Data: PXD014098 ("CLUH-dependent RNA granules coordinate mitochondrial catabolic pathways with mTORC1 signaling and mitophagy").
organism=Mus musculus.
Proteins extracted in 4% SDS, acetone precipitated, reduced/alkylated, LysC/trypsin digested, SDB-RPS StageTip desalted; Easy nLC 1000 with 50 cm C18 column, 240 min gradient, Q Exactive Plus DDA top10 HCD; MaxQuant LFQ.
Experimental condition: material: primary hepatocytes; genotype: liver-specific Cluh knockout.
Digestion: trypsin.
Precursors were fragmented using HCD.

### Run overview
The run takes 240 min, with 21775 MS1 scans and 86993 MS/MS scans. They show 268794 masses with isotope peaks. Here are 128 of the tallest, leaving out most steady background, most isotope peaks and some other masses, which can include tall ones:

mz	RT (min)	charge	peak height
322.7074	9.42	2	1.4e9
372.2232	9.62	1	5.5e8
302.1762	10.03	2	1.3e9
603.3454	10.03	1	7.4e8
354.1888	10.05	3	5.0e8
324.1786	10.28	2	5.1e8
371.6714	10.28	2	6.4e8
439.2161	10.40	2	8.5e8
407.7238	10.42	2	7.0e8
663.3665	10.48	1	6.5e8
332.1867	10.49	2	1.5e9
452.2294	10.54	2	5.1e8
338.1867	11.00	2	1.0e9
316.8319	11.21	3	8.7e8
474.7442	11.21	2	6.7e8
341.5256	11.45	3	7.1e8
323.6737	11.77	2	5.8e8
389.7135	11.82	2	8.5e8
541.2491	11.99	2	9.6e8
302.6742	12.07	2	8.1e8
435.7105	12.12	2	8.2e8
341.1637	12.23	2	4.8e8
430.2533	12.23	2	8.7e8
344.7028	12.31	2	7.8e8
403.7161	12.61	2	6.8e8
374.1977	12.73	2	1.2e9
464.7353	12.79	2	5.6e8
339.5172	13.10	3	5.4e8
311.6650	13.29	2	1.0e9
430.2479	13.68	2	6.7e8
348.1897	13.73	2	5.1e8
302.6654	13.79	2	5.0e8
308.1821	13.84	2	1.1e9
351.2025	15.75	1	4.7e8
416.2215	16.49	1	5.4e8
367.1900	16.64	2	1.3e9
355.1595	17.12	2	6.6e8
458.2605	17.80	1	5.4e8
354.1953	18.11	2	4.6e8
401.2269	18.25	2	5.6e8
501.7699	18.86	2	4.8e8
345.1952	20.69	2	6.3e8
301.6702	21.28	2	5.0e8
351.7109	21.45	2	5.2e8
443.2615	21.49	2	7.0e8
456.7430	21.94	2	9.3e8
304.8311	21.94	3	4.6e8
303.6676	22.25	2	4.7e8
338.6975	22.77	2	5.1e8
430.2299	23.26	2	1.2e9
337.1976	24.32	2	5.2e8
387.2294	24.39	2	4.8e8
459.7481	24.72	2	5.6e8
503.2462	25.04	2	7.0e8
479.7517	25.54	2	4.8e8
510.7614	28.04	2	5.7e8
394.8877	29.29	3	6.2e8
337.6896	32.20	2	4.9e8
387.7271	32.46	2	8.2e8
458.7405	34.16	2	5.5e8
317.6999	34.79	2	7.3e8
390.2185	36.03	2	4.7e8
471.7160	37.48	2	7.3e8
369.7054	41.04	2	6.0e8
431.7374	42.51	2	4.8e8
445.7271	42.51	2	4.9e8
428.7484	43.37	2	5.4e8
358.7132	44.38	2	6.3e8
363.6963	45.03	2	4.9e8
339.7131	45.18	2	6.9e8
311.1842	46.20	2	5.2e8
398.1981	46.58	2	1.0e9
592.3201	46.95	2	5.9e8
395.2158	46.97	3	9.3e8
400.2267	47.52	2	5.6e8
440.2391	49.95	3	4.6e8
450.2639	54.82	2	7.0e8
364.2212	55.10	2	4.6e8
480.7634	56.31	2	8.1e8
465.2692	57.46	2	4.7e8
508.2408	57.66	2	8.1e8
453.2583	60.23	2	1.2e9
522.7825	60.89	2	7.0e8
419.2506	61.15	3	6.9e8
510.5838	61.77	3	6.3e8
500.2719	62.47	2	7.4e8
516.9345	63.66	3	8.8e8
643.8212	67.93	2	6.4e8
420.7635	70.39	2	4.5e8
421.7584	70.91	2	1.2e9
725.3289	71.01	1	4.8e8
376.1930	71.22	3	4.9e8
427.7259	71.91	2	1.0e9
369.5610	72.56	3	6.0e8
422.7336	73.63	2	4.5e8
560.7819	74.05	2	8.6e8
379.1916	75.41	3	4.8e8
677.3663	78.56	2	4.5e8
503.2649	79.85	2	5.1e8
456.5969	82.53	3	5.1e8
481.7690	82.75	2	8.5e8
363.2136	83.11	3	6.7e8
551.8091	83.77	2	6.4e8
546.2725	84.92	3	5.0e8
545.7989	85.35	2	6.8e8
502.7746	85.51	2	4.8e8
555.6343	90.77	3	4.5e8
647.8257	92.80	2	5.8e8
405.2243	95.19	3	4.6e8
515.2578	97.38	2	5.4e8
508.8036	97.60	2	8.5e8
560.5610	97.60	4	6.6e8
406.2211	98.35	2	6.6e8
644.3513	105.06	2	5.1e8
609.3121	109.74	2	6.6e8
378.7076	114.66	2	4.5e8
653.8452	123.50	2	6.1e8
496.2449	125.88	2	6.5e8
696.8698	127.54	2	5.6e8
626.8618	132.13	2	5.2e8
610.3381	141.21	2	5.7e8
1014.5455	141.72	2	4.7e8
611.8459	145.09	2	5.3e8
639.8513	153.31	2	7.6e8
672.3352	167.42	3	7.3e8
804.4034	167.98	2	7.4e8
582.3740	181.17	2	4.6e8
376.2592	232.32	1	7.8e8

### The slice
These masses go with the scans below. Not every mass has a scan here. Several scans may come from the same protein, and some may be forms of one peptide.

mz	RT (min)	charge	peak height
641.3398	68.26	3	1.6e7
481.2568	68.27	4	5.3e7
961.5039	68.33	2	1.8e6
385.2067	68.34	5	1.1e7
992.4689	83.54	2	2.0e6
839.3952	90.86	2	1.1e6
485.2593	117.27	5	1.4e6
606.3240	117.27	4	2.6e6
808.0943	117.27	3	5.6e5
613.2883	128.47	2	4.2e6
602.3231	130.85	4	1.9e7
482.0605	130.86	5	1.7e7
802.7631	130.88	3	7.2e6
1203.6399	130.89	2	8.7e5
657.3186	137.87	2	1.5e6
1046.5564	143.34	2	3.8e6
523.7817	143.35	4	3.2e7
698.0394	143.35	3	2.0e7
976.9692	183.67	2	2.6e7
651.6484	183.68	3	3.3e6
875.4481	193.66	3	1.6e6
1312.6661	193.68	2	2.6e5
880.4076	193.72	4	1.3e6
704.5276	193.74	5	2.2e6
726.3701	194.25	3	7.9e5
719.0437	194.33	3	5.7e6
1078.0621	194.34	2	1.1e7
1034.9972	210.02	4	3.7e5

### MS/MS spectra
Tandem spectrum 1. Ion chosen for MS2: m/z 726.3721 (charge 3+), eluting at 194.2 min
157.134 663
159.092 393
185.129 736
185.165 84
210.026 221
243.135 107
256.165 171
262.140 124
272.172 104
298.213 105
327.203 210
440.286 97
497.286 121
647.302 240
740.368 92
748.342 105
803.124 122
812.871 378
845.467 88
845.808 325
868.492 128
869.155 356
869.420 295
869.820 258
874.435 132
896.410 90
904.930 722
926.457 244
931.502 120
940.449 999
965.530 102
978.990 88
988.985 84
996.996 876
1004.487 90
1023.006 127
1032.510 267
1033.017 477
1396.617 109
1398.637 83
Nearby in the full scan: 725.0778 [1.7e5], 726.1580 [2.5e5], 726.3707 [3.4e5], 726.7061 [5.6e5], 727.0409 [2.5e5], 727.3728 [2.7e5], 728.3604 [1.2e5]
What each peak is: 940.45: y17++ | 997.00: y18++ | 185.13: b2 | 904.93: y16++ | 157.13: a2 | 1033.02: y19++ iso1 | 812.87: y14++ | 869.42: y15++ | 1032.51: y19++ | 647.30: y6 | 327.20: internal AIAA | 256.17: internal AIA | 874.44: y8 | 262.14: y2 | 1396.62: y12 | 243.14: internal LE | 298.21: b3 | 748.34: y13++ | 440.29: b5 | 896.41: y16-NH3++
Call: IAIAALEVLEEENLAENADK, carrying a sodium ion in place of a proton (+21.982 Da) at an undetermined site (90%)
Source protein: Ornithine aminotransferase, mitochondrial (Oat, P29758)

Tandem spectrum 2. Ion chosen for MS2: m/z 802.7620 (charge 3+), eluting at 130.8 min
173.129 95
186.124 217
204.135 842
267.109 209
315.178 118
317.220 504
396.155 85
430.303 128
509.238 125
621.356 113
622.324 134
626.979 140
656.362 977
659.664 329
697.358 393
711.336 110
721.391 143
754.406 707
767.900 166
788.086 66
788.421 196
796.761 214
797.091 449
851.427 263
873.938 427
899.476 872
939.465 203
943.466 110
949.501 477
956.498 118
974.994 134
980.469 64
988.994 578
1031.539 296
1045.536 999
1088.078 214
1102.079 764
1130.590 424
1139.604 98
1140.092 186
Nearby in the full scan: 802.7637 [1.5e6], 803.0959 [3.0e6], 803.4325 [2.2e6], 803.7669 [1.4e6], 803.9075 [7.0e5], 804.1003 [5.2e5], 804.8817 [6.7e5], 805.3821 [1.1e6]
What each peak is: 1045.54: b18++ | 899.48: b8 | 204.14: y2 | 1102.08: b19++ | 754.41: y13++ | 988.99: b17++ | 317.22: y3 | 797.09: precursor-NH3+++ | 873.94: b15++ | 1130.59: b20++ | 186.12: y2-H2O | 796.76: precursor-H2O+++ | 267.11: internal HE | 939.47: b16++ | 767.90: b13++ | 430.30: y4 | 315.18: b3 | 621.36: y11++
Call: TGRWLAVDHENVRPDMVLLGK (99%)
Source protein: Ornithine aminotransferase, mitochondrial (Oat, P29758)

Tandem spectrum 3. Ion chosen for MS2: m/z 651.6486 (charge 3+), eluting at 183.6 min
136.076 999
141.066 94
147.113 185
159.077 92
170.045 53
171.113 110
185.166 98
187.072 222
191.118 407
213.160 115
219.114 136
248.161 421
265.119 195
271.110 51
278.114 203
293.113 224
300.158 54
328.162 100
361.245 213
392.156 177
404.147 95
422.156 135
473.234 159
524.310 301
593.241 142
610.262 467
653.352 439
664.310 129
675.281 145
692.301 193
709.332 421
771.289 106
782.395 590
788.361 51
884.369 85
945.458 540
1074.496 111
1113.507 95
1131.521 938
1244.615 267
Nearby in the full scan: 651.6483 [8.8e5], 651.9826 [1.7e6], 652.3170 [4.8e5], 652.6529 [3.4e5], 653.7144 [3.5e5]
What each peak is: 136.08: Imm-Y | 1131.52: y9 | 782.40: y6 | 945.46: y7 | 610.26: b5 | 653.35: y5 | 248.16: y2 | 709.33: b6 | 191.12: a2 | 524.31: y4 | 1244.62: y10 | 293.11: internal EY | 187.07: internal GE | 361.25: y3 | 278.11: internal YN | 265.12: internal EY-CO | 692.30: b6-NH3 | 147.11: y1 | 392.16: internal YNN | 473.23: y7++ | 593.24: b5-NH3 | 219.11: b2 | 422.16: internal EYE | 213.16: internal VL | 1074.50: y8 | 171.11: internal LG | 328.16: internal NNV | 185.17: internal VL-CO | 1113.51: y9-H2O | 404.15: internal EYE-H2O | 159.08: internal GE-CO | 300.16: internal LGE
Call: AFYNNVLGEYEEYITK (99%)
Source protein: Ornithine aminotransferase, mitochondrial (Oat, P29758)

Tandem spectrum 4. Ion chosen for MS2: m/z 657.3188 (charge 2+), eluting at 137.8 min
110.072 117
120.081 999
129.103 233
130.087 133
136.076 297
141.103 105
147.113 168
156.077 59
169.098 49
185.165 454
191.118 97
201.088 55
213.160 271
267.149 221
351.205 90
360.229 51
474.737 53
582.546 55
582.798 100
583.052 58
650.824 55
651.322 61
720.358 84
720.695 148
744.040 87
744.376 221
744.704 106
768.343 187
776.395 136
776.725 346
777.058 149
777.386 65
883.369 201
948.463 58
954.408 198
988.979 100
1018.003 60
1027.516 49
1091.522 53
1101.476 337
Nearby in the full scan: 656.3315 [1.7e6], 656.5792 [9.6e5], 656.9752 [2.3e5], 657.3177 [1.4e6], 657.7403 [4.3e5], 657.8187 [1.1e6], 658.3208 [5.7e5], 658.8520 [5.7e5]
What each peak is: 120.08: Imm-F | 185.17: a2 | 1101.48: y9 | 213.16: b2 | 883.37: y7 | 954.41: y8 | 768.34: y6 | 360.23: b3
Call: IVFADGNFW[Dioxidation]GR (35%)
Source protein: Ornithine aminotransferase, mitochondrial (Oat, P29758), if the peptide is right

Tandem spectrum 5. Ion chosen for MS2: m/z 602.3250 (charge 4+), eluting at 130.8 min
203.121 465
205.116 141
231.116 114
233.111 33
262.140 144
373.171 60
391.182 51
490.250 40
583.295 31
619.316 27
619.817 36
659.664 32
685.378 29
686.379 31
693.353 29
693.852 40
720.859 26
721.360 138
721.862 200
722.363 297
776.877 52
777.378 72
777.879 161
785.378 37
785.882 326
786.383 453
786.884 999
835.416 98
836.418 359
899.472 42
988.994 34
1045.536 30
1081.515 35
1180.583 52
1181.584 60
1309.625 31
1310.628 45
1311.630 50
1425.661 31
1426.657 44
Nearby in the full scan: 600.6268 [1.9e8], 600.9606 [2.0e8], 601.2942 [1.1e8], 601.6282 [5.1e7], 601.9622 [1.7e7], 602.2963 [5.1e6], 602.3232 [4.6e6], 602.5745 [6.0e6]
Same neutral mass as scan 2, at another charge and at about the same time. Shared peaks include that scan's b8, b17++ and b18++.
What each peak is: 899.47: b8 | 988.99: b17++ | 659.66: b17+++ | 583.30: b10++ | 1045.54: b18++ | 685.38: b6
Call: TGRWLAVDHENVRPDMVLLGK (90%)
Source protein: Ornithine aminotransferase, mitochondrial (Oat, P29758)

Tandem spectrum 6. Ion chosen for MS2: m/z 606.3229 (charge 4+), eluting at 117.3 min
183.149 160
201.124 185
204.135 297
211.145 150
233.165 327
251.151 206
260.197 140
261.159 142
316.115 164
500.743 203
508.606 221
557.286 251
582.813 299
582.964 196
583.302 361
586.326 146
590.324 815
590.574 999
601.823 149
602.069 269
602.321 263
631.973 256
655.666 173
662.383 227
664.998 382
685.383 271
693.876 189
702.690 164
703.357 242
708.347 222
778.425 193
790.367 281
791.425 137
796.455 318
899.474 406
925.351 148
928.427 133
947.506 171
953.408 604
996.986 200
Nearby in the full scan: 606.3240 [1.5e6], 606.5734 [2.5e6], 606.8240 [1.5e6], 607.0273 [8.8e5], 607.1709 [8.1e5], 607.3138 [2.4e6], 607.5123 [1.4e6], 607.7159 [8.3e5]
Relative to scan 5, the neutral mass is about 15.99 Da heavier. The peaks in common include scan 5's b6, b8 and b10++. Shifted by that mass, divided by the ion's charge: that scan's b17++ to 996.99, b17+++ to 665.00.
What each peak is: 590.57: precursor-CH4SO++++ iso1 | 590.32: precursor-CH4SO++++ | 899.47: b8 | 665.00: b17+++ | 583.30: b10++ | 204.14: y2 | 685.38: b6 | 602.07: precursor-NH3++++ | 602.32: precursor-NH3++++ iso1 | 631.97: b16+++ | 508.61: y13+++ | 996.99: b17++ | 582.96: b15+++ | 693.88: y12++ | 702.69: b18+++ | 601.82: precursor-H2O++++ | 791.43: y7
Call: TGRWLAVDHENVRPDM[Oxidation]VLLGK (99%)
Source protein: Ornithine aminotransferase, mitochondrial (Oat, P29758)

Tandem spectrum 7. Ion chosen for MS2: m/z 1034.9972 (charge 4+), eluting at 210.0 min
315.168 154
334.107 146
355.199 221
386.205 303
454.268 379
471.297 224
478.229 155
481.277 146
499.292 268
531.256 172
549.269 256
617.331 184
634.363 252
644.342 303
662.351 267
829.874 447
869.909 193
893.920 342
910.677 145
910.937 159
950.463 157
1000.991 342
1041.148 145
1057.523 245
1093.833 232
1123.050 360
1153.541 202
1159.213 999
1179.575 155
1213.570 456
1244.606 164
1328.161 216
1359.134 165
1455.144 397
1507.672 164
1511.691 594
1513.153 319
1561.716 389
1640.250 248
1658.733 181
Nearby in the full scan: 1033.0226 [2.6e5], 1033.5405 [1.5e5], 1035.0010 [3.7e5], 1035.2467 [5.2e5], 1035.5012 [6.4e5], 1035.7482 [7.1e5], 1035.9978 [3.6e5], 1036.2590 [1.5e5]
What each peak is: none
Call: none found

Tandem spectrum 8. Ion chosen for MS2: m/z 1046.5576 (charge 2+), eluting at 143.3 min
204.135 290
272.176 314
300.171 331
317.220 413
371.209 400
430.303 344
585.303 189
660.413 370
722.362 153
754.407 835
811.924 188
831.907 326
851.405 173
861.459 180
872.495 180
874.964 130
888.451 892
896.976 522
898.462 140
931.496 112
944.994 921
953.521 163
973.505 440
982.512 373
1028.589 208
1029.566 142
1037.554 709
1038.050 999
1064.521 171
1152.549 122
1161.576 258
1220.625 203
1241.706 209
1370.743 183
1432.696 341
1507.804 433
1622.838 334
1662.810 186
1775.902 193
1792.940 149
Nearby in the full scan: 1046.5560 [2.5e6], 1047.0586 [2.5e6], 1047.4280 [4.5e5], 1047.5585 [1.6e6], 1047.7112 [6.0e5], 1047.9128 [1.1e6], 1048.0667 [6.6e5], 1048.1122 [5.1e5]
Against scan 2, this peptide measures about 314.16 Da lighter. The peaks in common include scan 2's y2, y3, y4 and y13++. Moved by the same mass, divided by the ion's charge: that scan's b8 to 585.30 (b5 here), b17++ to 831.91 (b14++ here), b18++ to 888.45 (b15++ here), b19++ to 944.99 (b16++ here), b20++ to 973.51 (b17++ here).
What each peak is: 1038.05: precursor-NH3++ | 944.99: b16++ | 888.45: b15++ | 754.41: y13++ | 1037.55: precursor-H2O++ | 896.98: y16++ | 973.51: b17++ | 1507.80: y13 | 317.22: y3 | 371.21: b3 | 660.41: y6 | 430.30: y4 | 1432.70: b12 | 1622.84: y14 | 300.17: b2 | 831.91: b14++ | 272.18: a2 | 204.14: y2 | 1241.71: y11 | 1028.59: y9 | 1220.63: b10 | 1775.90: b15 | 585.30: b5 | 811.92: y14++ | 1662.81: b14 | 1370.74: y12 | 872.50: y8 | 861.46: y15++ | 851.41: b7 | 1064.52: b9 | 953.52: y17++ | 722.36: b6 | 1792.94: y16
Call: WLAVDHENVRPDMVLLGK (99%)
Source protein: Ornithine aminotransferase, mitochondrial (Oat, P29758)

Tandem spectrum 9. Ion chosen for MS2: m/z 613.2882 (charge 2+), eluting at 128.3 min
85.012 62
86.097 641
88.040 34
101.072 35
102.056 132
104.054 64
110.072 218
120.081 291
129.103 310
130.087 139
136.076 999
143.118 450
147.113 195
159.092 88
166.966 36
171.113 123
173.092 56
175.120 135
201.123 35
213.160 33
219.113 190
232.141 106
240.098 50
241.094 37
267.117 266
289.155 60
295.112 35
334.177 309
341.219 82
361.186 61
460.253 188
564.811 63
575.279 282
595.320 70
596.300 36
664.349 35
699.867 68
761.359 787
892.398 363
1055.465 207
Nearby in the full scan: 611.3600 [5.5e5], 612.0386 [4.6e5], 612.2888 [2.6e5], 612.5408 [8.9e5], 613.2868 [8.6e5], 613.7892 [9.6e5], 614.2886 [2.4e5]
What each peak is: 136.08: Imm-Y | 761.36: y6 | 86.10: Imm-L/I | 143.12: a2 | 892.40: y7 | 334.18: b3 | 575.28: y5 | 267.12: internal YM-CO | 1055.47: y8 | 460.25: y4 | 175.12: y1 | 102.06: Imm-E | 171.11: b2 | 232.14: y2 | 159.09: Imm-W | 104.05: Imm-M | 361.19: y3 | 295.11: internal YM | 88.04: Imm-D
Call: GIYMWDVEGR (99%)
Source protein: Ornithine aminotransferase, mitochondrial (Oat, P29758)

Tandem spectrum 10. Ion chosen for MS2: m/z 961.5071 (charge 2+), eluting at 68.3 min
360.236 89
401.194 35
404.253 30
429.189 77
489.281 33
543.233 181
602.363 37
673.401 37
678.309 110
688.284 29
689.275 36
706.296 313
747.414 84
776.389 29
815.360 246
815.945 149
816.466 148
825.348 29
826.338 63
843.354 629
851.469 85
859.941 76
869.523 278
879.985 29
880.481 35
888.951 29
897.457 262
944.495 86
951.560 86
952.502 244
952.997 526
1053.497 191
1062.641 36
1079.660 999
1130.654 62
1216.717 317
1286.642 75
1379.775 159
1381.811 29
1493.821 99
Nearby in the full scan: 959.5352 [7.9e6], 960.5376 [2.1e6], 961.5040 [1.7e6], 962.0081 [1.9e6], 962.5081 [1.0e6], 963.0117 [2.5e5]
What each peak is: 1079.66: y10 | 843.35: b7 | 953.00: precursor-NH3++ | 1216.72: y11 | 706.30: b6 | 869.52: y8 | 815.36: a7 | 952.50: precursor-H2O++ | 1053.50: b9 | 543.23: b5 | 1379.78: y12 | 815.95: y14++ | 1493.82: y13 | 360.24: y3 | 851.47: y15++ | 747.41: y13++ | 429.19: b4 | 859.94: b15++ | 602.36: y5 | 673.40: y6 | 689.28: b6-NH3 | 1062.64: y10-NH3 | 401.19: a4 | 489.28: y4 | 825.35: b7-H2O | 688.28: b6-H2O
Call: YGAHNYHPLPVALERGK (99%)
Source protein: Ornithine aminotransferase, mitochondrial (Oat, P29758)

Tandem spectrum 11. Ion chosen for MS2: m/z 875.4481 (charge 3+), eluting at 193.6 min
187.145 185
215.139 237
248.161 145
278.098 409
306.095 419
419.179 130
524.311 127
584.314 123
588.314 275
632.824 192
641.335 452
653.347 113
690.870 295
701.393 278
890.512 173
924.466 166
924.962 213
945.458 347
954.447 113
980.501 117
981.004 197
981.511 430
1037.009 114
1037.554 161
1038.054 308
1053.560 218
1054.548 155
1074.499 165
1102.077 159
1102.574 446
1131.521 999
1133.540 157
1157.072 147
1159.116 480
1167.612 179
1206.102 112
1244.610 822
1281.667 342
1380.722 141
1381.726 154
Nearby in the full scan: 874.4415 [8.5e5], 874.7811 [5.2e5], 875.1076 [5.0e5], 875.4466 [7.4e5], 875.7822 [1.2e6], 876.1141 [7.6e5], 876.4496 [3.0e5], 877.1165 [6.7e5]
Compared with scan 3, the neutral mass is about 671.40 Da heavier. Shared peaks include scan 3's y2, y4, y5, y7, y8, y9 and y10. Shifted by that mass: that scan's b2 to 890.51 (b8 here), b5 to 1281.67 (b11 here), b6 to 1380.72 (b12 here).
What each peak is: 1131.52: y9 | 1244.61: y10 | 641.34: b11++ | 945.46: y7 | 1281.67: b11 | 690.87: b12++ | 215.14: b2 | 1053.56: b9 | 632.82: b11-NH3++ | 187.15: a2 | 1167.61: b10 | 890.51: b8 | 1074.50: y8 | 1381.73: b12 iso1 | 248.16: y2 | 1380.72: b12 | 524.31: y4 | 584.31: b10++ | 653.35: y5
Call: LTLTSRAFYNNVLGEYEEYITK (99%)
Source protein: Ornithine aminotransferase, mitochondrial (Oat, P29758)

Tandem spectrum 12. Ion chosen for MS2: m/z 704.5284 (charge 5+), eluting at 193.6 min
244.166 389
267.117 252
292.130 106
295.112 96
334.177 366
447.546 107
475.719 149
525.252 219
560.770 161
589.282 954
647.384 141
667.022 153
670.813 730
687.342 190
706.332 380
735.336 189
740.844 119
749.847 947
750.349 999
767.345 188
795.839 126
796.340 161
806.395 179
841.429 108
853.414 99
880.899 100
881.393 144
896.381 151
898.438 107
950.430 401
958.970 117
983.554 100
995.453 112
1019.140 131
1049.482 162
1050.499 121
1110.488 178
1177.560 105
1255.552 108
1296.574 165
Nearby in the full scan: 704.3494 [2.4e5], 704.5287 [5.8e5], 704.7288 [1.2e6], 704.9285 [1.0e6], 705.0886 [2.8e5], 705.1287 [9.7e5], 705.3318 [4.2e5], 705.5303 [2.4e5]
What each peak is: 750.35: b12++ iso1 | 589.28: y11++ | 749.85: b12++ | 670.81: y12++ | 950.43: y8 | 244.17: y2 | 706.33: y13++ | 334.18: b3 | 267.12: internal YM-CO | 525.25: y9++ | 735.34: y6 | 806.40: y15++ | 560.77: y10++ | 475.72: y8++ | 881.39: b14++ iso1 | 740.84: b12-H2O++ | 447.55: y12+++ | 292.13: internal QY | 1177.56: y11 | 880.90: b14++ | 295.11: internal YM
Call: GIYMWDVEGRQYFDFLSAYGAVSQGHC[Carbamidomethyl]HPK (90%)
Source protein: Ornithine aminotransferase, mitochondrial (Oat, P29758)

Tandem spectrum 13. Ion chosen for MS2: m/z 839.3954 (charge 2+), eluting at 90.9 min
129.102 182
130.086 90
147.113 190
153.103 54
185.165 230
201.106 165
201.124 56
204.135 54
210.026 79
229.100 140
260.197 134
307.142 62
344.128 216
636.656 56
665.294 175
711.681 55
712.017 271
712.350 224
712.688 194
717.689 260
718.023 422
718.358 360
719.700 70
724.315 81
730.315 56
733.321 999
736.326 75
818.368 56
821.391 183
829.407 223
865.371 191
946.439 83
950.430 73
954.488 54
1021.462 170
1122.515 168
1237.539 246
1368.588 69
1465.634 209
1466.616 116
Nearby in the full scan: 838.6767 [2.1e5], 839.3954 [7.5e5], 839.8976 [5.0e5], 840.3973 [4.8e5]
What each peak is: 733.32: y14++ | 1237.54: y12 | 185.17: a2 | 344.13: internal PMN[Deamidated] | 1465.63: y14 | 865.37: y8 | 147.11: y1 | 129.10: y1-H2O | 665.29: y6 | 1021.46: y10 | 1122.52: y11 | 201.11: internal PM-CO | 229.10: internal PM | 130.09: y1-NH3 | 946.44: y9-H2O | 724.32: y14-H2O++ | 736.33: y7 | 1368.59: y13 | 307.14: y2
Call: VLPMN[Deamidated]TGVEAGETAC[Carbamidomethyl]K (99%)
Source protein: Ornithine aminotransferase, mitochondrial (Oat, P29758)

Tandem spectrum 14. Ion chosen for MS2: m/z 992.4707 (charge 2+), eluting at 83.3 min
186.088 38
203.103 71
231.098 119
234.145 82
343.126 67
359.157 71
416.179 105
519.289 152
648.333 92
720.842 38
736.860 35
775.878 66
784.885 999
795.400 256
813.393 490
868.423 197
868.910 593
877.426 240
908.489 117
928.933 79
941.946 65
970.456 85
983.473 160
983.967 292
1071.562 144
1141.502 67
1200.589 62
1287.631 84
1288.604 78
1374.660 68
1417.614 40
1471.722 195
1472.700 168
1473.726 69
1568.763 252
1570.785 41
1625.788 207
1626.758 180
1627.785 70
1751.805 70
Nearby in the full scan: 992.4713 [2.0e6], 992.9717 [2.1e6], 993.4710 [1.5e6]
What each peak is: 784.89: y13++ | 868.91: y15-NH3++ | 813.39: y14++ | 983.97: precursor-NH3++ | 795.40: y6 | 1568.76: y13 | 877.43: y15++ | 1625.79: y14 | 868.42: y15-H2O++ | 1471.72: y12 | 983.47: precursor-H2O++ | 519.29: y4 | 231.10: b2 | 908.49: y7 | 416.18: b4 | 648.33: y5 | 1287.63: y10 | 234.15: y2 | 203.10: a2 | 359.16: b3 | 1374.66: y11 | 775.88: y13-H2O++ | 941.95: y16++ | 1200.59: y9 | 186.09: internal QG
Call: TEQGPPSSEYIFERESK (99%)
Source protein: Ornithine aminotransferase, mitochondrial (Oat, P29758)

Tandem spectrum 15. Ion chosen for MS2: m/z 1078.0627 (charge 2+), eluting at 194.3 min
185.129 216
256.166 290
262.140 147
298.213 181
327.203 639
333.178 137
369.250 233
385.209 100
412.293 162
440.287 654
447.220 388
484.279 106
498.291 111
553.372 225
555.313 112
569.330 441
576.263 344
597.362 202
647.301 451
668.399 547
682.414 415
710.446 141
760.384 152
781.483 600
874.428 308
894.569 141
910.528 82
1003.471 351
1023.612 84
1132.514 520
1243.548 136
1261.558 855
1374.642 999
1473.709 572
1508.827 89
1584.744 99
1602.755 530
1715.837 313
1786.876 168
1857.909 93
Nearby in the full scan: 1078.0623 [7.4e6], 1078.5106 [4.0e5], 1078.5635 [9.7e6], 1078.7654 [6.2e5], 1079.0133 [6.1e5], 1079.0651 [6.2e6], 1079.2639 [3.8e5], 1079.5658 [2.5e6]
Relative to scan 1, this peptide measures about 21.98 Da lighter. The peaks in common include scan 1's b2, b3, b5, y2, y6 and y8. Moved by the same mass: that scan's y12 to 1374.64.
What each peak is: 1374.64: y12 | 1261.56: y11 | 440.29: b5 | 327.20: internal AIAA | 781.48: b8 | 1473.71: y13 | 1602.76: y14 | 1132.51: y10 | 647.30: y6 | 682.41: b7 | 447.22: y4 | 1003.47: y9 | 576.26: y5 | 1715.84: y15 | 874.43: y8 | 256.17: internal AIA | 369.25: b4 | 553.37: b6 | 185.13: b2 | 298.21: b3 | 1786.88: y16 | 412.29: a5 | 760.38: y7 | 262.14: y2 | 894.57: b9 | 333.18: y3 | 1243.55: y11-H2O | 385.21: internal AALE | 1584.74: y14-H2O | 1857.91: y17 | 1508.83: b14 | 1023.61: b10
Call: IAIAALEVLEEENLAENADK (99%)
Source protein: Ornithine aminotransferase, mitochondrial (Oat, P29758)

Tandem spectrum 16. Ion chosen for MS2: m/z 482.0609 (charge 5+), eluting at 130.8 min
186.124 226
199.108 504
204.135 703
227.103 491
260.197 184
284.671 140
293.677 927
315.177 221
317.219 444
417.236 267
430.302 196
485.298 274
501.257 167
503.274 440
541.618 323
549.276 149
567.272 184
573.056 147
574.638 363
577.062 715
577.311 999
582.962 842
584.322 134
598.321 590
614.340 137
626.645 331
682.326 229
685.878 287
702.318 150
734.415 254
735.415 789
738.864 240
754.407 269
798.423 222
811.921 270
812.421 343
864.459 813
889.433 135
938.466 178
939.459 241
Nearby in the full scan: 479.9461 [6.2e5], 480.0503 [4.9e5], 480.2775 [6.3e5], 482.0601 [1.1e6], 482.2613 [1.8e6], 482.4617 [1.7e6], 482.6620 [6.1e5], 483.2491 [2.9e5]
Same neutral mass as scan 2, at another charge and at about the same time. Recurring here: that scan's b3, b16++, y2, y3, y4 and y13++.
What each peak is: 582.96: b15+++ | 204.14: y2 | 598.32: y16+++ | 317.22: y3 | 503.27: y13+++ | 574.64: y15+++ | 812.42: y14++ iso1 | 626.65: b16+++ | 541.62: y14+++ | 685.88: y12++ | 811.92: y14++ | 754.41: y13++ | 939.46: b16++ | 186.12: y2-H2O | 315.18: b3 | 430.30: y4 | 501.26: b4 | 614.34: b5
Call: TGRWLAVDHENVRPDMVLLGK (99%)
Source protein: Ornithine aminotransferase, mitochondrial (Oat, P29758)

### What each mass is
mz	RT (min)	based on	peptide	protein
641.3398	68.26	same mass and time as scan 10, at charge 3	YGAHNYHPLPVALERGK	Oat
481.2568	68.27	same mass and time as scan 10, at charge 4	YGAHNYHPLPVALERGK	Oat
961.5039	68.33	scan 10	YGAHNYHPLPVALERGK	Oat
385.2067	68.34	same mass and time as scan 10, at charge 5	YGAHNYHPLPVALERGK	Oat
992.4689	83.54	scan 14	TEQGPPSSEYIFERESK	Oat
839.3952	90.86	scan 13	VLPMN[Deamidated]TGVEAGETAC[Carbamidomethyl]K	Oat
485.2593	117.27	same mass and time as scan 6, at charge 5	TGRWLAVDHENVRPDM[Oxidation]VLLGK	Oat
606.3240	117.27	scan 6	TGRWLAVDHENVRPDM[Oxidation]VLLGK	Oat
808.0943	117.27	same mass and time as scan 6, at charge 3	TGRWLAVDHENVRPDM[Oxidation]VLLGK	Oat
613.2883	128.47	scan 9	GIYMWDVEGR	Oat
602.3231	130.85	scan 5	TGRWLAVDHENVRPDMVLLGK	Oat
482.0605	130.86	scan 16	TGRWLAVDHENVRPDMVLLGK	Oat
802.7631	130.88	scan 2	TGRWLAVDHENVRPDMVLLGK	Oat
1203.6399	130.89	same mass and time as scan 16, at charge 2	TGRWLAVDHENVRPDMVLLGK	Oat
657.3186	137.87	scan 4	IVFADGNFW[Dioxidation]GR (only a guess)	Oat, if the peptide is right
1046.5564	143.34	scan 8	WLAVDHENVRPDMVLLGK	Oat
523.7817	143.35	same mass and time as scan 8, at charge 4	WLAVDHENVRPDMVLLGK	Oat
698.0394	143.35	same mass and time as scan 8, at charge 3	WLAVDHENVRPDMVLLGK	Oat
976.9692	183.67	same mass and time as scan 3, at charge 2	AFYNNVLGEYEEYITK	Oat
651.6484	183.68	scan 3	AFYNNVLGEYEEYITK	Oat
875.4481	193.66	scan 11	LTLTSRAFYNNVLGEYEEYITK	Oat
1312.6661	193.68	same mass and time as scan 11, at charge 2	LTLTSRAFYNNVLGEYEEYITK	Oat
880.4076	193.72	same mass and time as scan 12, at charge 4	GIYMWDVEGRQYFDFLSAYGAVSQGHC[Carbamidomethyl]HPK	Oat
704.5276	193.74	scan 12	GIYMWDVEGRQYFDFLSAYGAVSQGHC[Carbamidomethyl]HPK	Oat
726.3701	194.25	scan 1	IAIAALEVLEEENLAENADK + a sodium ion in place of a proton (+21.982 Da) (site open)	Oat
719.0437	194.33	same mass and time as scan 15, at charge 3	IAIAALEVLEEENLAENADK	Oat
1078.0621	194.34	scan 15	IAIAALEVLEEENLAENADK	Oat
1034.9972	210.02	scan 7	unknown	-

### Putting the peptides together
- Scans 1, 2, 3, 5, 6, 8, 9, 10, 11, 12, 13, 14, 15 and 16: 10 peptides of Ornithine aminotransferase, mitochondrial (Oat, P29758). These scans cover residues 33-96, 108-129, 136-151, 272-292 and 332-351 of its 439 residues. Scan 4 may belong here too.